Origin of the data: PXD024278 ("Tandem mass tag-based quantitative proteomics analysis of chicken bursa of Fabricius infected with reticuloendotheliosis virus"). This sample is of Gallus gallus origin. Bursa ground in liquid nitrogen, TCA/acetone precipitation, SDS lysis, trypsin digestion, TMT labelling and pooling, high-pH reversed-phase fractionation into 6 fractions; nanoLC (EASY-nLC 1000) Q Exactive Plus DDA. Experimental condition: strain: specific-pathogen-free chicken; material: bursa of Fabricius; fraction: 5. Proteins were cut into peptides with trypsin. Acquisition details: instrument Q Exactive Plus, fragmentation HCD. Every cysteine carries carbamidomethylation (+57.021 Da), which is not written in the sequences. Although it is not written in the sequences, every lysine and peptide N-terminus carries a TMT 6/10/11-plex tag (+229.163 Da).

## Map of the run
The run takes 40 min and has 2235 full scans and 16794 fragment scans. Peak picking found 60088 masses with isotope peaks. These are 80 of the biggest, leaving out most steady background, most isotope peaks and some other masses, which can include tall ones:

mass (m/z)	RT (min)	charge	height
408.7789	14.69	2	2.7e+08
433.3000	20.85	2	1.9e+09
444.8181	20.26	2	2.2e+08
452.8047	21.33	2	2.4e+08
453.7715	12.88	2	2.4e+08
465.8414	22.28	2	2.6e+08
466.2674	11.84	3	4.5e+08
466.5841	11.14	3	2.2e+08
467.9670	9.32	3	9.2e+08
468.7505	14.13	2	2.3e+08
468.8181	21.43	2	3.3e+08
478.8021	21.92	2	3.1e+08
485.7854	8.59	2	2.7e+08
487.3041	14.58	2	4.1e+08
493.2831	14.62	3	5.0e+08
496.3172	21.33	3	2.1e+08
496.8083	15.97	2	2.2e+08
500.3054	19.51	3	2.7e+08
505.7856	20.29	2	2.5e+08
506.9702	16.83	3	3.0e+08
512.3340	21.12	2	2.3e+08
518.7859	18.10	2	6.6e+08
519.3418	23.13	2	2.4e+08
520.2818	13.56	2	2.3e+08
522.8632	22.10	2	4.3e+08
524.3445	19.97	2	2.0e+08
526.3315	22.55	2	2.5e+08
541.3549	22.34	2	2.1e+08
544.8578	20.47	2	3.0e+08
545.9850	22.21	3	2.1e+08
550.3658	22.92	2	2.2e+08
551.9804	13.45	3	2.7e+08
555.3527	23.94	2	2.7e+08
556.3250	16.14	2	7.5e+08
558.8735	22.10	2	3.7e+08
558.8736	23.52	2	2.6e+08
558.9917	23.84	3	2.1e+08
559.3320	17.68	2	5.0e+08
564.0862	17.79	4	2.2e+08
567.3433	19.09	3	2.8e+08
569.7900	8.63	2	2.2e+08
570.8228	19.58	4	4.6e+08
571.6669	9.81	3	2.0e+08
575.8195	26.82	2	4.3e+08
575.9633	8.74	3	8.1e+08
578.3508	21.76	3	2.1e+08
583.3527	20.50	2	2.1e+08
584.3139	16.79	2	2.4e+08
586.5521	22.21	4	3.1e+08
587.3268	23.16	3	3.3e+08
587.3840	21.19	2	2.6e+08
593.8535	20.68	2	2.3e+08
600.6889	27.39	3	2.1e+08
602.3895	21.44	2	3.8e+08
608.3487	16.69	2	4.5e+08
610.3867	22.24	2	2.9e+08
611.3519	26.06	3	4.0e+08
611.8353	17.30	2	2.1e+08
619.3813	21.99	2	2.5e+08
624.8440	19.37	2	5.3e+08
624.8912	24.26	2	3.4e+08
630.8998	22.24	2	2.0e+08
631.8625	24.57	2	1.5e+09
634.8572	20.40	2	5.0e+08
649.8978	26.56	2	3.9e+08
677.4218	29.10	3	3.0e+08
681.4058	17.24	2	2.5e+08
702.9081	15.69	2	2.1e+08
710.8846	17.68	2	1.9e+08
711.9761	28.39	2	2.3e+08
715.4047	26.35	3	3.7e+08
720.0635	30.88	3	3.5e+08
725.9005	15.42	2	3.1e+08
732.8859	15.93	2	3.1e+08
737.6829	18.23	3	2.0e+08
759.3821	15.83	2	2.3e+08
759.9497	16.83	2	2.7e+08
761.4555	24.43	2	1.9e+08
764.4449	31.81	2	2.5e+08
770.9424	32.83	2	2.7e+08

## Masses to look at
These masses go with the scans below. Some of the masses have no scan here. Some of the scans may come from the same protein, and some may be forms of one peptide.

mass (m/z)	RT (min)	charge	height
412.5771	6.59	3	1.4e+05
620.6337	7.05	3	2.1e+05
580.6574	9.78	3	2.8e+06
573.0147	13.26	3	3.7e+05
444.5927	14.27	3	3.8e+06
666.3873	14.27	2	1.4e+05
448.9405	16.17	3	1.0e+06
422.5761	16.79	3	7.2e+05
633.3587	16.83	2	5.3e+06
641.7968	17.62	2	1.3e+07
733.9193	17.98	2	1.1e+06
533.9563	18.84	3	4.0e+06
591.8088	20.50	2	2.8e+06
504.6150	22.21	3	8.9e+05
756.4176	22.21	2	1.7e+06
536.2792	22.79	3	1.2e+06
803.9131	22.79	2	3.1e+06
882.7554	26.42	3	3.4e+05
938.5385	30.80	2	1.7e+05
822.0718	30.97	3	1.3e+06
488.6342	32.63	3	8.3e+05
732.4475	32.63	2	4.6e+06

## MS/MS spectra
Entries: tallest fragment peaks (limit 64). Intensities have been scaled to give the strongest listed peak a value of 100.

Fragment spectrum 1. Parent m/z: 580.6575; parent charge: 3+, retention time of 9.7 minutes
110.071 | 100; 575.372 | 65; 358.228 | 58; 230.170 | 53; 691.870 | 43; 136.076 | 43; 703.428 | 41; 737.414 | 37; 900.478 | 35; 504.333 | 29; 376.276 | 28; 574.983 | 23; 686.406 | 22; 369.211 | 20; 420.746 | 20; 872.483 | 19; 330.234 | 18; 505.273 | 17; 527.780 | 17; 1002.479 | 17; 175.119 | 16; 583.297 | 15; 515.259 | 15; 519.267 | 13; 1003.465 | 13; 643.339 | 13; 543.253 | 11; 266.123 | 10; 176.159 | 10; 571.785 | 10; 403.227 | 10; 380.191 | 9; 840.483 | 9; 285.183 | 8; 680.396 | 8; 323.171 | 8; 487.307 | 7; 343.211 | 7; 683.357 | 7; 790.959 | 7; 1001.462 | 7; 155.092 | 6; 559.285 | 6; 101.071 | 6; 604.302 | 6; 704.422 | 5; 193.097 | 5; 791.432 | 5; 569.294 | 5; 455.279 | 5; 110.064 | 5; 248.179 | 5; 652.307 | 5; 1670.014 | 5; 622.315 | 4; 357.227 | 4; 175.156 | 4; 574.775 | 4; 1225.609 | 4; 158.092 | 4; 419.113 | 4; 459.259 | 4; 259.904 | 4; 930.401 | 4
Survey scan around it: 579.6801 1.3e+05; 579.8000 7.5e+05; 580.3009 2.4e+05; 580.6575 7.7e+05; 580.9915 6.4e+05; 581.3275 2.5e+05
Peak identities:
imm. Q: 101.071
imm. H: 110.071
imm. Y: 136.076
tag ion: 230.170
HQ internal: 266.123
PPQ internal: 323.171
a1: 330.234
b1: 358.228
y1: 376.276
PPQG internal: 380.191
y5++: 420.746
b2: 455.279
y2-NH3: 487.307
y2: 504.333
b7++: 519.267
PPQGY internal: 543.253
p-NH3+++: 574.983
y3: 575.372
b8++: 583.297
y9++: 643.339
b4: 680.396
y10-NH3++: 683.357
y4-NH3: 686.406
y10++: 691.870
y4: 703.428
b5: 737.414
y5: 840.483
a6: 872.483
b6: 900.478
Best candidate: QPPQGYHQAQK
Est. probability: 99%

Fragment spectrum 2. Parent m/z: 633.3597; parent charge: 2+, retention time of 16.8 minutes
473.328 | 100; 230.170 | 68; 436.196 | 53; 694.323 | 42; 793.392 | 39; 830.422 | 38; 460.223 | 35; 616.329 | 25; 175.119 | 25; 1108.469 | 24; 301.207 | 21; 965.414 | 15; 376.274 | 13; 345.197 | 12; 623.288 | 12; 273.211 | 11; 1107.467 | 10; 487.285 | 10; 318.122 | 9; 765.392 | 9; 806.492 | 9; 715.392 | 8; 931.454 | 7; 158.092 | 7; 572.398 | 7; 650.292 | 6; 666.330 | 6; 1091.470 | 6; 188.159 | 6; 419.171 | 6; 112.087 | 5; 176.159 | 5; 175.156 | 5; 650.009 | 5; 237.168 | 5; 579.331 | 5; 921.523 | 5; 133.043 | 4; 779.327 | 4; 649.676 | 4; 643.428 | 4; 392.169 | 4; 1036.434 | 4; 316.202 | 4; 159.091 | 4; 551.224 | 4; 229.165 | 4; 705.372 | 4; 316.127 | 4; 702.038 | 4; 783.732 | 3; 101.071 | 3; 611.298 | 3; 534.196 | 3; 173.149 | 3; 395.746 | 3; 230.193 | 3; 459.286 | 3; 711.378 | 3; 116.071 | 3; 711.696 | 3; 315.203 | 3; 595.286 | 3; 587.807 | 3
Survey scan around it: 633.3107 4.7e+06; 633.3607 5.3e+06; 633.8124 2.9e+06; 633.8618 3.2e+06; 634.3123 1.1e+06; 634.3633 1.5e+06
Peak identities:
tag ion: 230.170
b1: 345.197
y1: 376.274
b2: 460.223
y2: 473.328
y3: 572.398
a3: 595.286
b3: 623.288
y4: 643.428
a4: 666.330
b4: 694.323
a5: 765.392
b5: 793.392
y5: 806.492
y6: 921.523
Best candidate: DDYAVPK
Est. probability: 99%

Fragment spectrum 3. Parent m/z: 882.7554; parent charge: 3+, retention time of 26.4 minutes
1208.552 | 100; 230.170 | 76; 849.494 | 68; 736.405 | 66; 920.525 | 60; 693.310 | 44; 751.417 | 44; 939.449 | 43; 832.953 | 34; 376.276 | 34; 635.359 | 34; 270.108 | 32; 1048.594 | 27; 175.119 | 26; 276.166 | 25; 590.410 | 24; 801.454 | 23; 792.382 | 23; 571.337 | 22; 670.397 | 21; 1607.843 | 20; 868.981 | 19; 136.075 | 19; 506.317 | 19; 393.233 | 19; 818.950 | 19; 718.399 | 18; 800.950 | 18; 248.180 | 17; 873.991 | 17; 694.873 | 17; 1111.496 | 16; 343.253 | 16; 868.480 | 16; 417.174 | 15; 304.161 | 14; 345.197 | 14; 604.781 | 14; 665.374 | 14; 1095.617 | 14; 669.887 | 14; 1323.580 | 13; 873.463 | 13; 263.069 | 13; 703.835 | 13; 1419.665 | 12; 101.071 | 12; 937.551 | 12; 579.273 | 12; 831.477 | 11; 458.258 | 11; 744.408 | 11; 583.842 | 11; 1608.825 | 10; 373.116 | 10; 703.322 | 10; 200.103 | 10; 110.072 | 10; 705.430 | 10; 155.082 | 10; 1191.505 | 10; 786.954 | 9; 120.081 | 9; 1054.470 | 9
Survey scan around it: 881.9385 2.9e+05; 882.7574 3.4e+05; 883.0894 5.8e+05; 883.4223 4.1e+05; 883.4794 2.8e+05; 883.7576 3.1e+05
Peak identities:
imm. Q: 101.071
imm. F: 120.081
imm. Y: 136.075
PG internal: 155.082
y1: 175.119
AQ internal: 200.103
tag ion: 230.170
M[Oxidation]D internal: 263.069
DPG internal: 270.108
y2: 276.166
b1: 393.233
PGDF internal: 417.174
b2: 506.317
y5: 579.273
y11++: 604.781
b3: 635.359
y6: 693.310
b4-H2O: 718.399
b4: 736.405
y7: 792.382
b5-H2O: 831.477
b5: 849.494
b6: 920.525
y8: 939.449
b7: 1048.594
y9: 1054.470
y10: 1111.496
y11: 1208.552
y12: 1323.580
Best candidate: YIETLAQQM[Oxidation]DPGDFVNSSETR
Est. probability: 99%

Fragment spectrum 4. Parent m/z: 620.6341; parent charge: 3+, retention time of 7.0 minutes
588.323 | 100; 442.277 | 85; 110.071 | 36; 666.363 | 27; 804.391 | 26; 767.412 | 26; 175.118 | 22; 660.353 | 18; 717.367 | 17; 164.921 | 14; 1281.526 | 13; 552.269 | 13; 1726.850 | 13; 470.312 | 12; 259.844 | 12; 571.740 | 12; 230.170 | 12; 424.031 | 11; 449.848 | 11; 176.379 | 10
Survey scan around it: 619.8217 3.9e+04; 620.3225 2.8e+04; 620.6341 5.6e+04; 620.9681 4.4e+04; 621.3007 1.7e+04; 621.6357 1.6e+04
Peak identities:
imm. H: 110.071
y1: 175.118
tag ion: 230.170
y4: 442.277
b4: 660.353
y6: 666.363
b5: 717.367
y7: 767.412
b6: 804.391
Best candidate: QNTSGSECTSHPVAR
Est. probability: 99%

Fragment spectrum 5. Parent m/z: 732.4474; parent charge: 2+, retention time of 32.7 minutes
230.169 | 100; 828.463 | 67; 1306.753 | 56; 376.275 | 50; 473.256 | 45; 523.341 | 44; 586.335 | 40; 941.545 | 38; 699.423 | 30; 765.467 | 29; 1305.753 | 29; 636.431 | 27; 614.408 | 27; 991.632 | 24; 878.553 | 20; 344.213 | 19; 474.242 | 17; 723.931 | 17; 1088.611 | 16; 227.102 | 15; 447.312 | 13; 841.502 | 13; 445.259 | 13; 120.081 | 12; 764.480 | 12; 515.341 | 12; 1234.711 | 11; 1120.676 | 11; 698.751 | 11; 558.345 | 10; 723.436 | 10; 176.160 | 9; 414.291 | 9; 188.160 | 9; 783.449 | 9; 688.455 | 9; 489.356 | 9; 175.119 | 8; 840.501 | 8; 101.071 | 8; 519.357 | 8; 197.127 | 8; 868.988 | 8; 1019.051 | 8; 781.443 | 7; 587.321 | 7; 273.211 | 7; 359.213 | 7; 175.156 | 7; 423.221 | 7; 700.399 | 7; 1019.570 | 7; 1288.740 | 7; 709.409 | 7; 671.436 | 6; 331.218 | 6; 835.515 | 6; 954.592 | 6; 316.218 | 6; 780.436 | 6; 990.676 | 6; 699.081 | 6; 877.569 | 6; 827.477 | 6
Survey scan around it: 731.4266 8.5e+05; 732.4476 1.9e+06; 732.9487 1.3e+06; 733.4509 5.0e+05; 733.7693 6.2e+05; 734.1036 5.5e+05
Peak identities:
imm. F: 120.081
tag ion: 230.169
a1: 316.218
b1: 344.213
y1: 376.275
a2: 445.259
b2: 473.256
y2: 523.341
a3: 558.345
b3: 586.335
y3: 636.431
b4: 699.423
p-H2O++: 723.436
p-NH3++: 723.931
y4: 765.467
b5: 828.463
y5: 878.553
b6: 941.545
y6: 991.632
b7: 1088.611
y7: 1120.676
Best candidate: NELLEIFK
Est. probability: 99%

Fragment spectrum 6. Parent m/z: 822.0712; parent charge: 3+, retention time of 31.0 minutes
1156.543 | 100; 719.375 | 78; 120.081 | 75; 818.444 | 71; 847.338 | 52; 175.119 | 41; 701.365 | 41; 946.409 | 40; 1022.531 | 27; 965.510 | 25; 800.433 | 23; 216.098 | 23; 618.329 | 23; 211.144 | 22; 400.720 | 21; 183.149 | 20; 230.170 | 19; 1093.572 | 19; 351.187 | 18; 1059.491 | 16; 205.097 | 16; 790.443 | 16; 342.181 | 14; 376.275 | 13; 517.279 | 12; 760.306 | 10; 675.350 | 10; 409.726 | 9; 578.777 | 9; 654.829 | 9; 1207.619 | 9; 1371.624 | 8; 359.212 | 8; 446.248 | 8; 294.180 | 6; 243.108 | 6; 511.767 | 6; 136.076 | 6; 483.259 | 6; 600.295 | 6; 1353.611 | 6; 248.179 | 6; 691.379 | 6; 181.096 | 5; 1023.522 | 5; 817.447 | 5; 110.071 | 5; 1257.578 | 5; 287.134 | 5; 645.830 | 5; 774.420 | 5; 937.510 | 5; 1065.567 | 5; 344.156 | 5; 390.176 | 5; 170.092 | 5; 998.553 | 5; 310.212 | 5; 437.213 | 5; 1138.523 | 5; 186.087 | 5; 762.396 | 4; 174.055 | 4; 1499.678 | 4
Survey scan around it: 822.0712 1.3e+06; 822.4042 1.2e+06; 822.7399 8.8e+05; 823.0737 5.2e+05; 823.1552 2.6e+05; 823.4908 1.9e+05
Peak identities:
imm. F: 120.081
imm. Y: 136.076
y1: 175.119
PL-CO internal: 183.149
AN internal: 186.087
FG internal: 205.097
PL internal: 211.144
NT internal: 216.098
tag ion: 230.170
GAN internal: 243.108
ANT internal: 287.134
PLV internal: 310.212
GANT internal: 344.156
b1: 359.212
FGAN internal: 390.176
y3: 437.213
b2: 446.248
b3: 517.279
y9++: 578.777
b4: 618.329
a5: 691.379
b5-H2O: 701.365
b5: 719.375
y5: 760.306
b6-H2O: 800.433
b6: 818.444
y6: 847.338
y7: 946.409
b7: 965.510
b8: 1022.531
y8: 1059.491
b9: 1093.572
y9-H2O: 1138.523
y9: 1156.543
b10: 1207.619
y10: 1257.578
y11-H2O: 1353.611
y11: 1371.624
y13: 1499.678
Best candidate: ESATTVFGANTPLVSCYFDR
Est. probability: 99%

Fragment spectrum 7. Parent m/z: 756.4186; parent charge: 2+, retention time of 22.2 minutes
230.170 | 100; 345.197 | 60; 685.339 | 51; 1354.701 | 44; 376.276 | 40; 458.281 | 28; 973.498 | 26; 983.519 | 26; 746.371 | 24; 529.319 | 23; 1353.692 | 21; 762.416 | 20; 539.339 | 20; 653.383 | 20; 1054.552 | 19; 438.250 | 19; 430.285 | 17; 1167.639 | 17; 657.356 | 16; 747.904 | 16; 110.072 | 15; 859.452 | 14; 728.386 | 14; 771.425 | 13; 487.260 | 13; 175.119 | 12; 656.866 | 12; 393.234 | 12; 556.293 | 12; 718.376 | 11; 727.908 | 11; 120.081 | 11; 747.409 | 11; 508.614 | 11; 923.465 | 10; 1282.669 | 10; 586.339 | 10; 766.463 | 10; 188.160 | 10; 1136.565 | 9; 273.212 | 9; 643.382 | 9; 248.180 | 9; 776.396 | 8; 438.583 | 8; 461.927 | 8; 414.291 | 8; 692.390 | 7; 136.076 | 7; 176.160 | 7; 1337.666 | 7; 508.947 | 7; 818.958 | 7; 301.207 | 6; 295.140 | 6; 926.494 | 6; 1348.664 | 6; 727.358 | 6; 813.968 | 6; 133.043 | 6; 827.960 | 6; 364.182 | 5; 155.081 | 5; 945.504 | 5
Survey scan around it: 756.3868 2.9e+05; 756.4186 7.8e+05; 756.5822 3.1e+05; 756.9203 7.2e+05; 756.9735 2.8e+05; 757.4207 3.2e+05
Peak identities:
imm. C(cam): 133.043
imm. Y: 136.076
tag ion: 230.170
b1: 345.197
y1: 376.276
a2: 430.285
b2: 458.281
b3: 529.319
y2: 539.339
b4: 586.339
y3: 653.383
a5: 718.376
b5: 746.371
p-H2O++: 747.409
p-NH3++: 747.904
y4: 766.463
b6: 859.452
y5: 926.494
a7: 945.504
b7: 973.498
y6: 983.519
y7: 1054.552
b8: 1136.565
y8: 1167.639
Best candidate: DLAGCLNYK
Est. probability: 99%

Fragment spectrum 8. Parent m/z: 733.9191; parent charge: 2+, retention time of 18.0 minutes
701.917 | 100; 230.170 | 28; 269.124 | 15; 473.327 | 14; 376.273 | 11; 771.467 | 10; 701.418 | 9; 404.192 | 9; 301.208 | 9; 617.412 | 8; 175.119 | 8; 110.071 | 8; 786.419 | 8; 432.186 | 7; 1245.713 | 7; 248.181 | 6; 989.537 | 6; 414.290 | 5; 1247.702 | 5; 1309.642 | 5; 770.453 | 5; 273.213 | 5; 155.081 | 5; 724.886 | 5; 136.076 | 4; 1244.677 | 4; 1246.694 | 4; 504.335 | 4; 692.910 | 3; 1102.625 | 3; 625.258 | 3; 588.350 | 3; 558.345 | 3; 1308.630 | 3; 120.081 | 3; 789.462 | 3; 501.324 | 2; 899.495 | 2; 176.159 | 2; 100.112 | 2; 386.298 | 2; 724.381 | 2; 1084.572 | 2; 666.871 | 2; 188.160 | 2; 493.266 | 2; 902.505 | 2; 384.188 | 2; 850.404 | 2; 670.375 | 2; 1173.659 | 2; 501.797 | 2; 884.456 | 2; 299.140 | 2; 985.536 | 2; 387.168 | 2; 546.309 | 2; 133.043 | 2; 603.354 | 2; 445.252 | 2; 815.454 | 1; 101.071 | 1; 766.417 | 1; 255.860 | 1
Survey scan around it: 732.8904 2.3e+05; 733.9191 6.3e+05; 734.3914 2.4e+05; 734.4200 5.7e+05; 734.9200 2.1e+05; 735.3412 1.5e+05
Peak identities:
imm. Q: 101.071
tag ion: 230.170
a1: 273.213
b1: 301.208
y1: 376.273
a2: 386.298
b2: 414.290
a3: 473.327
b3: 501.324
y2: 504.335
b4: 588.350
y3: 617.412
p-CH4SO++: 701.917
b6-CH4SO: 786.419
b6: 850.404
b7-CH4SO: 899.495
y6-CH4SO: 902.505
y7-CH4SO: 989.537
y8-CH4SO: 1102.625
Best candidate: ALSSM[Oxidation]DLQK
Est. probability: 99%

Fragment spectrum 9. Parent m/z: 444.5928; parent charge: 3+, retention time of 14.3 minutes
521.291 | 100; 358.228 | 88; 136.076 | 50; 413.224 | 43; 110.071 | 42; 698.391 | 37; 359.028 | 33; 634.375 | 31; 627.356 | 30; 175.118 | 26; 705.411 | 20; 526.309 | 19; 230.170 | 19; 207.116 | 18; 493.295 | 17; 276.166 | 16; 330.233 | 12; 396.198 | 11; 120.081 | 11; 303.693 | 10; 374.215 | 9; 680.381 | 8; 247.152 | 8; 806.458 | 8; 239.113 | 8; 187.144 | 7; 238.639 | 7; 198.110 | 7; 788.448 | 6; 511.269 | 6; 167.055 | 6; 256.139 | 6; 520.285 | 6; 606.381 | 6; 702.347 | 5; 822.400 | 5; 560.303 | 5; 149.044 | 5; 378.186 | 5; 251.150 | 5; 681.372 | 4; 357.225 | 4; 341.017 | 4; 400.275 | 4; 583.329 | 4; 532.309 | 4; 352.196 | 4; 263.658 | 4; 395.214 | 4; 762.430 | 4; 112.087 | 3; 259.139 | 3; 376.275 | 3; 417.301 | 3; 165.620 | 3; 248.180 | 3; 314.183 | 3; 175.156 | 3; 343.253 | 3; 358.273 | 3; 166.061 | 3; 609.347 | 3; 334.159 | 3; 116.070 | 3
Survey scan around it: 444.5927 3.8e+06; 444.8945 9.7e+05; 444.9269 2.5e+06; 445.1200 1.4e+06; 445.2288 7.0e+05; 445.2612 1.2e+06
Peak identities:
imm. H: 110.071
imm. R-NH3: 112.087
imm. Y: 136.076
y1: 175.118
y3-H2O++: 198.110
y3++: 207.116
tag ion: 230.170
HT internal: 239.113
IH internal: 251.150
y2-NH3: 259.139
y4++: 263.658
y2: 276.166
y5++: 314.183
a1: 330.233
TIH internal: 352.196
b1: 358.228
y3-H2O: 395.214
y3-NH3: 396.198
y3: 413.224
a2: 493.295
b2: 521.291
y4: 526.309
a3: 606.381
y5-H2O: 609.347
y5: 627.356
b3: 634.375
y6-H2O: 680.381
y6-NH3: 681.372
y6: 698.391
b4: 705.411
b5-H2O: 788.448
b5: 806.458
Best candidate: QYIATIHTR
Est. probability: 99%

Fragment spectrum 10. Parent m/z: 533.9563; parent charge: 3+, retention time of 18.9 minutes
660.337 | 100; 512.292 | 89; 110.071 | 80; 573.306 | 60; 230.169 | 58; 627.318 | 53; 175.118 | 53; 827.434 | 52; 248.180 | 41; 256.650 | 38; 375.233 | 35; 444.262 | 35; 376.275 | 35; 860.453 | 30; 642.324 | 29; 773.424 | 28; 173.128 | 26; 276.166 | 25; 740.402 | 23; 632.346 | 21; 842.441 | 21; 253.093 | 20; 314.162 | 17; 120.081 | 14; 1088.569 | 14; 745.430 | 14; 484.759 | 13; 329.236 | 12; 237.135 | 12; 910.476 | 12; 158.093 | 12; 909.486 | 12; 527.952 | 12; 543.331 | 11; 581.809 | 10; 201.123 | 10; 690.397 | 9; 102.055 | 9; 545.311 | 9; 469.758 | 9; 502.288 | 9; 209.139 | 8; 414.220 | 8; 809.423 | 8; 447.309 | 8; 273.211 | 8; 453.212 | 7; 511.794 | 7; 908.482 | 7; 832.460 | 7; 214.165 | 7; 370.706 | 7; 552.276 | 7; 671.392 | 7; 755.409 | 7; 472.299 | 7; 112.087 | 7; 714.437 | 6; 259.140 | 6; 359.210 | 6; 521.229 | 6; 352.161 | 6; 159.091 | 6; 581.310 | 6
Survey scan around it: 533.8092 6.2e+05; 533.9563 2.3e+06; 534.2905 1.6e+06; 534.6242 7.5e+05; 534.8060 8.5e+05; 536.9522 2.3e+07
Peak identities:
imm. E: 102.055
imm. H: 110.071
imm. R-NH3: 112.087
y1-NH3: 158.093
SL-CO internal: 173.128
y1: 175.118
SL internal: 201.123
HV-CO internal: 209.139
tag ion: 230.169
HV internal: 237.135
DH internal: 253.093
y4++: 256.650
y2-NH3: 259.140
y2: 276.166
y5++: 314.162
b1: 329.236
DHV internal: 352.161
y6++: 370.706
y3: 375.233
y7++: 414.220
b2: 444.262
y4: 512.292
p-H2O+++: 527.952
a3: 545.311
b3: 573.306
y5: 627.318
a4: 632.346
b4-H2O: 642.324
b4: 660.337
y6: 740.402
a5: 745.430
b5-H2O: 755.409
b5: 773.424
y7-H2O: 809.423
y7: 827.434
a6: 832.460
b6-H2O: 842.441
b6: 860.453
b8: 1088.569
Best candidate: VDESLSLDHVTR
Est. probability: 99%

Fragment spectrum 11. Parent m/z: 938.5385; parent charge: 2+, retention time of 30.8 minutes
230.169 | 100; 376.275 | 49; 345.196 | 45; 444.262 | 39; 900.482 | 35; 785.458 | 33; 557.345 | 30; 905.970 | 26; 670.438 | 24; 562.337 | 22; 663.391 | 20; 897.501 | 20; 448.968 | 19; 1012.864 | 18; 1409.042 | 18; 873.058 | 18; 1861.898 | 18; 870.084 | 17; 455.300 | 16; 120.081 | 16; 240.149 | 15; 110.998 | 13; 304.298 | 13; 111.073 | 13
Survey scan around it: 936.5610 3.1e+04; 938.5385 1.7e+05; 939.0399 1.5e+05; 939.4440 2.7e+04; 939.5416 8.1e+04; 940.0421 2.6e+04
Peak identities:
tag ion: 230.169
b1: 345.196
y1: 376.275
b2: 444.262
b3: 557.345
y3: 562.337
y4: 663.391
b4: 670.438
b5: 785.458
b6: 900.482
Best candidate: DVILDDLSITGEK
Est. probability: 99%

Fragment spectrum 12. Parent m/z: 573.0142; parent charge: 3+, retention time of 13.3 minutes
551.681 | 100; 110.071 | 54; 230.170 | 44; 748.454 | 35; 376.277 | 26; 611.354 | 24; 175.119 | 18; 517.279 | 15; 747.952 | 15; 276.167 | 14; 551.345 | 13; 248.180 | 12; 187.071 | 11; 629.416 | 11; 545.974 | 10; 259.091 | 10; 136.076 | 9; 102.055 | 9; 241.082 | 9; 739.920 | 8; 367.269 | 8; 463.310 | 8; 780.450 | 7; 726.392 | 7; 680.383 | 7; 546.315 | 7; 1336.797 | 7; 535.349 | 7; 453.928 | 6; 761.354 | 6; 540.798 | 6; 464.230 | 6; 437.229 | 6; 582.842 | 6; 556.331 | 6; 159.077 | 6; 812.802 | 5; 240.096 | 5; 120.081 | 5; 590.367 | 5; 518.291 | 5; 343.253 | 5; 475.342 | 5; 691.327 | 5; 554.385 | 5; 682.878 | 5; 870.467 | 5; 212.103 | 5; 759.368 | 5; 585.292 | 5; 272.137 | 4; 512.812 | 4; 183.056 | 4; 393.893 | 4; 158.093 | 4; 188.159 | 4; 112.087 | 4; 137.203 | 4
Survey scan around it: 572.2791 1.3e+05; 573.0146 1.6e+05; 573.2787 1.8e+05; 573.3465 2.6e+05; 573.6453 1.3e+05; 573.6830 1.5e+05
Peak identities: no ion series assigned
Best candidate: no reliable match

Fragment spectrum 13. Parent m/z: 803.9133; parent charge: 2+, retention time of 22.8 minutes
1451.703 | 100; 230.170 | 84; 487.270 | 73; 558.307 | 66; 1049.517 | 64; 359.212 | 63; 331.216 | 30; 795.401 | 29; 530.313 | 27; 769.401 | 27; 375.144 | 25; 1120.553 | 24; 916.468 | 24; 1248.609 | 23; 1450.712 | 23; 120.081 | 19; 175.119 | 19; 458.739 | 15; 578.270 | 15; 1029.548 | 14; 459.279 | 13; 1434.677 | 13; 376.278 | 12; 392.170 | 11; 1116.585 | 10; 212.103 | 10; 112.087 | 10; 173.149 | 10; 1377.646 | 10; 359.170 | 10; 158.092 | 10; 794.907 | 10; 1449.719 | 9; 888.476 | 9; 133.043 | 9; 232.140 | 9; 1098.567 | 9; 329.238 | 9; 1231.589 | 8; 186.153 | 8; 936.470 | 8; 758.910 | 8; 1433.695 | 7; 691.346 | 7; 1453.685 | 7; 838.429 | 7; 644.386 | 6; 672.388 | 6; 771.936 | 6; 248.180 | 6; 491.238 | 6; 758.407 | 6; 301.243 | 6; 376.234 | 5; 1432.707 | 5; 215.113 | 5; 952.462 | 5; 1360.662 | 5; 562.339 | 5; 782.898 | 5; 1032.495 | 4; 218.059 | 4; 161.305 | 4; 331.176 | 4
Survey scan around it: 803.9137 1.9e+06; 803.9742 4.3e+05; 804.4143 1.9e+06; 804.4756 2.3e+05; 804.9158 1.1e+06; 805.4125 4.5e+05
Peak identities:
imm. R-NH3: 112.087
imm. F: 120.081
imm. C(cam): 133.043
y1-NH3: 158.092
y1: 175.119
PN internal: 212.103
y2-NH3: 215.113
CG internal: 218.059
tag ion: 230.170
y2: 232.140
a1: 331.216
PNF internal: 359.170
b1: 359.212
y3-NH3: 375.144
y3: 392.170
a2: 459.279
b2: 487.270
y4: 491.238
a3: 530.313
b3: 558.307
y5: 578.270
b5: 769.401
p-H2O++: 794.907
p-NH3++: 795.401
y7: 838.429
a6: 888.476
b6: 916.468
y8: 952.462
b7: 1029.548
y9-NH3: 1032.495
y9: 1049.517
b8-H2O: 1098.567
b8: 1116.585
y10: 1120.553
y11-NH3: 1231.589
y11: 1248.609
b11: 1432.707
Best candidate: EQAPNFLSVCGR
Est. probability: 99%

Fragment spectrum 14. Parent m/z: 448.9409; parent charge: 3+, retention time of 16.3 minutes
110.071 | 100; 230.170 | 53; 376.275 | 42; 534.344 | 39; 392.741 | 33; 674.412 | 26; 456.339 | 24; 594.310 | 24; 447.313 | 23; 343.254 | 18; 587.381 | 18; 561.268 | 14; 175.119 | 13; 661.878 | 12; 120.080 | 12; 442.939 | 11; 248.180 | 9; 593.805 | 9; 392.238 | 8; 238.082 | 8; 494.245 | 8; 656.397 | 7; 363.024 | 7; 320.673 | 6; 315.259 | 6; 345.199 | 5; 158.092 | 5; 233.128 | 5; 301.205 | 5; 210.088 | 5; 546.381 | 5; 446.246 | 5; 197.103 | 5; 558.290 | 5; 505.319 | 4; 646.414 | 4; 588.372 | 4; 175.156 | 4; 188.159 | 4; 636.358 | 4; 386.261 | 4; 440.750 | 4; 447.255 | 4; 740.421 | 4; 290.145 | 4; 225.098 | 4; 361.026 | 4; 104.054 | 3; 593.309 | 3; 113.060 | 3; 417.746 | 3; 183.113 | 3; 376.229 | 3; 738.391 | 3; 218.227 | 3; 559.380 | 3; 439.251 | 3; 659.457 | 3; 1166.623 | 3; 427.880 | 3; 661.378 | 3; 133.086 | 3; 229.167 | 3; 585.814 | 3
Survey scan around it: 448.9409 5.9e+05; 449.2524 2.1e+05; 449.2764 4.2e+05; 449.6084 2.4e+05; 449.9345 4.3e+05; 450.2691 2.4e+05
Peak identities:
imm. M: 104.054
imm. H: 110.071
SH-CO internal: 197.103
SH internal: 225.098
tag ion: 230.170
a1: 315.259
b1: 343.254
y1: 376.275
b6-H2O++: 440.750
p-H2O+++: 442.939
y2: 447.313
b2: 456.339
y3: 534.344
a3: 559.380
b3: 587.381
a4: 646.414
b4-H2O: 656.397
b4: 674.412
y5-H2O: 740.421
Best candidate: ILMSHSAK
Est. probability: 99%

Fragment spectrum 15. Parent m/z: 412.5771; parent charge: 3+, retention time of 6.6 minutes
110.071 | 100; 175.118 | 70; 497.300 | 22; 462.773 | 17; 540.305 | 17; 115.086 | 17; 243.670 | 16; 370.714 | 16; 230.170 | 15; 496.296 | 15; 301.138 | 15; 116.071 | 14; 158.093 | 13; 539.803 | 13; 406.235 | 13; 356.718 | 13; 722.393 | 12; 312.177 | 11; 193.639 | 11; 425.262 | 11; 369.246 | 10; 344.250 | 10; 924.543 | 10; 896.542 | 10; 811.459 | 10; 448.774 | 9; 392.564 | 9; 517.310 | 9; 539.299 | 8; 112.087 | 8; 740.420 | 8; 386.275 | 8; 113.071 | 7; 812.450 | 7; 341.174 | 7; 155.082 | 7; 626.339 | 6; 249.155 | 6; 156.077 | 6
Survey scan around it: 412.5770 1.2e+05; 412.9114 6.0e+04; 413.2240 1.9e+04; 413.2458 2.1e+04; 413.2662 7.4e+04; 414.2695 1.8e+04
Peak identities:
imm. H: 110.071
imm. R-NH3: 112.087
y1-NH3: 158.093
y1: 175.118
b1++: 193.639
tag ion: 230.170
b2-NH3++: 249.155
y2: 312.177
b4++: 370.714
b1: 386.275
b5++: 406.235
y3: 425.262
b6++: 462.773
y4: 496.296
b2-NH3: 497.300
y6: 722.393
b4: 740.420
b5: 811.459
a6: 896.542
b6: 924.543
Best candidate: RQPEAIHR
Est. probability: 99%

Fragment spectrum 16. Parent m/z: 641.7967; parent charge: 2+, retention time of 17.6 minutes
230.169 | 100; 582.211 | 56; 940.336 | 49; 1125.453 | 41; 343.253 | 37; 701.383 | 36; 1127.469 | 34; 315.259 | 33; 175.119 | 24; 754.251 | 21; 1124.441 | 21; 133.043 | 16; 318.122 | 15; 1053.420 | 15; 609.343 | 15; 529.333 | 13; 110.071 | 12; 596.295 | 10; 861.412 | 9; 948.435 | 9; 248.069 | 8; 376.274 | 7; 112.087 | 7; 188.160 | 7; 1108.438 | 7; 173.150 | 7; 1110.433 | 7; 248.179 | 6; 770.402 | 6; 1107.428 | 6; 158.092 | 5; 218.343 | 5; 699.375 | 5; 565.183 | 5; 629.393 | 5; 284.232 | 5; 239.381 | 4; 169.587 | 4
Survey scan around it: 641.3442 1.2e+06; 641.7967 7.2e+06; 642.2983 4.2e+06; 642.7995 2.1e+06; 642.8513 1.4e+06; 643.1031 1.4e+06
Peak identities:
imm. R-NH3: 112.087
imm. C(cam): 133.043
y1-NH3: 158.092
y1: 175.119
tag ion: 230.169
CS internal: 248.069
a1: 315.259
y2-NH3: 318.122
b1: 343.253
b2: 529.333
y4-NH3: 565.183
y4: 582.211
b4: 701.383
y6: 754.251
b5: 861.412
y7: 940.336
b6: 948.435
Best candidate: IWGDCSCR
Est. probability: 99%

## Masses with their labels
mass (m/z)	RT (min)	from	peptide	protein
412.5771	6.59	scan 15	RQPEAIHR	NUP205
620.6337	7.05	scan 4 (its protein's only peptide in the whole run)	QNTSGSECTSHPVAR	DENND4A (rests on one peptide)
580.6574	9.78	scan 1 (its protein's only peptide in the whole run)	QPPQGYHQAQK	BAG3 (rests on one peptide)
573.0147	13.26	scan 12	not assigned	-
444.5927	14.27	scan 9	QYIATIHTR	NUP205
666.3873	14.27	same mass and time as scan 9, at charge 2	QYIATIHTR	NUP205
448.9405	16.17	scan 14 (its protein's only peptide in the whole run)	ILMSHSAK	INPP5A (rests on one peptide)
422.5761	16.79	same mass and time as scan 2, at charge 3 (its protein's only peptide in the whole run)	DDYAVPK	DOK2 (rests on one peptide)
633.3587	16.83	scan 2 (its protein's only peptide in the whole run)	DDYAVPK	DOK2 (rests on one peptide)
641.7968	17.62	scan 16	IWGDCSCR	Serine--tRNA ligase, cytoplasmic (Q5ZM75)
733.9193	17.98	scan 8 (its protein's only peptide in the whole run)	ALSSM[Oxidation]DLQK	CHMP1A (rests on one peptide)
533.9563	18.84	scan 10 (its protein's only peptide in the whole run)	VDESLSLDHVTR	PLEKHO2 (rests on one peptide)
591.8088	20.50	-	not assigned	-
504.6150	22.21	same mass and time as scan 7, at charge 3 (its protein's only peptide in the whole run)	DLAGCLNYK	TMEM214 (rests on one peptide)
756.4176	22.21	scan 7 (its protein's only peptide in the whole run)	DLAGCLNYK	TMEM214 (rests on one peptide)
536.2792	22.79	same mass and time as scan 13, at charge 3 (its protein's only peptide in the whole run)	EQAPNFLSVCGR	EF-hand domain-containing protein (A0A8V1AIF3) (rests on one peptide)
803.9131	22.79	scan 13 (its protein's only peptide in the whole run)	EQAPNFLSVCGR	EF-hand domain-containing protein (A0A8V1AIF3) (rests on one peptide)
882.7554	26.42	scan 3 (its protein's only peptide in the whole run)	YIETLAQQM[Oxidation]DPGDFVNSSETR	CLASP2 (rests on one peptide)
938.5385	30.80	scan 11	DVILDDLSITGEK	a variant or close relative of MYOF
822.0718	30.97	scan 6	ESATTVFGANTPLVSCYFDR	MYOF
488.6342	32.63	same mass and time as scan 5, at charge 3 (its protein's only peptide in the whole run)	NELLEIFK	LSG1 (rests on one peptide)
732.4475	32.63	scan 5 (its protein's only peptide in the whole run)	NELLEIFK	LSG1 (rests on one peptide)

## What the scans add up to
- Scans 6 and 11: 2 peptides of Myoferlin (MYOF, A0A8V0ZD63) or of its close relatives.
- Scans 9 and 15: 2 peptides of Nucleoporin 205 (NUP205, E1BV83). These scans cover residues 31-38 and 305-313 of its 2014 residues.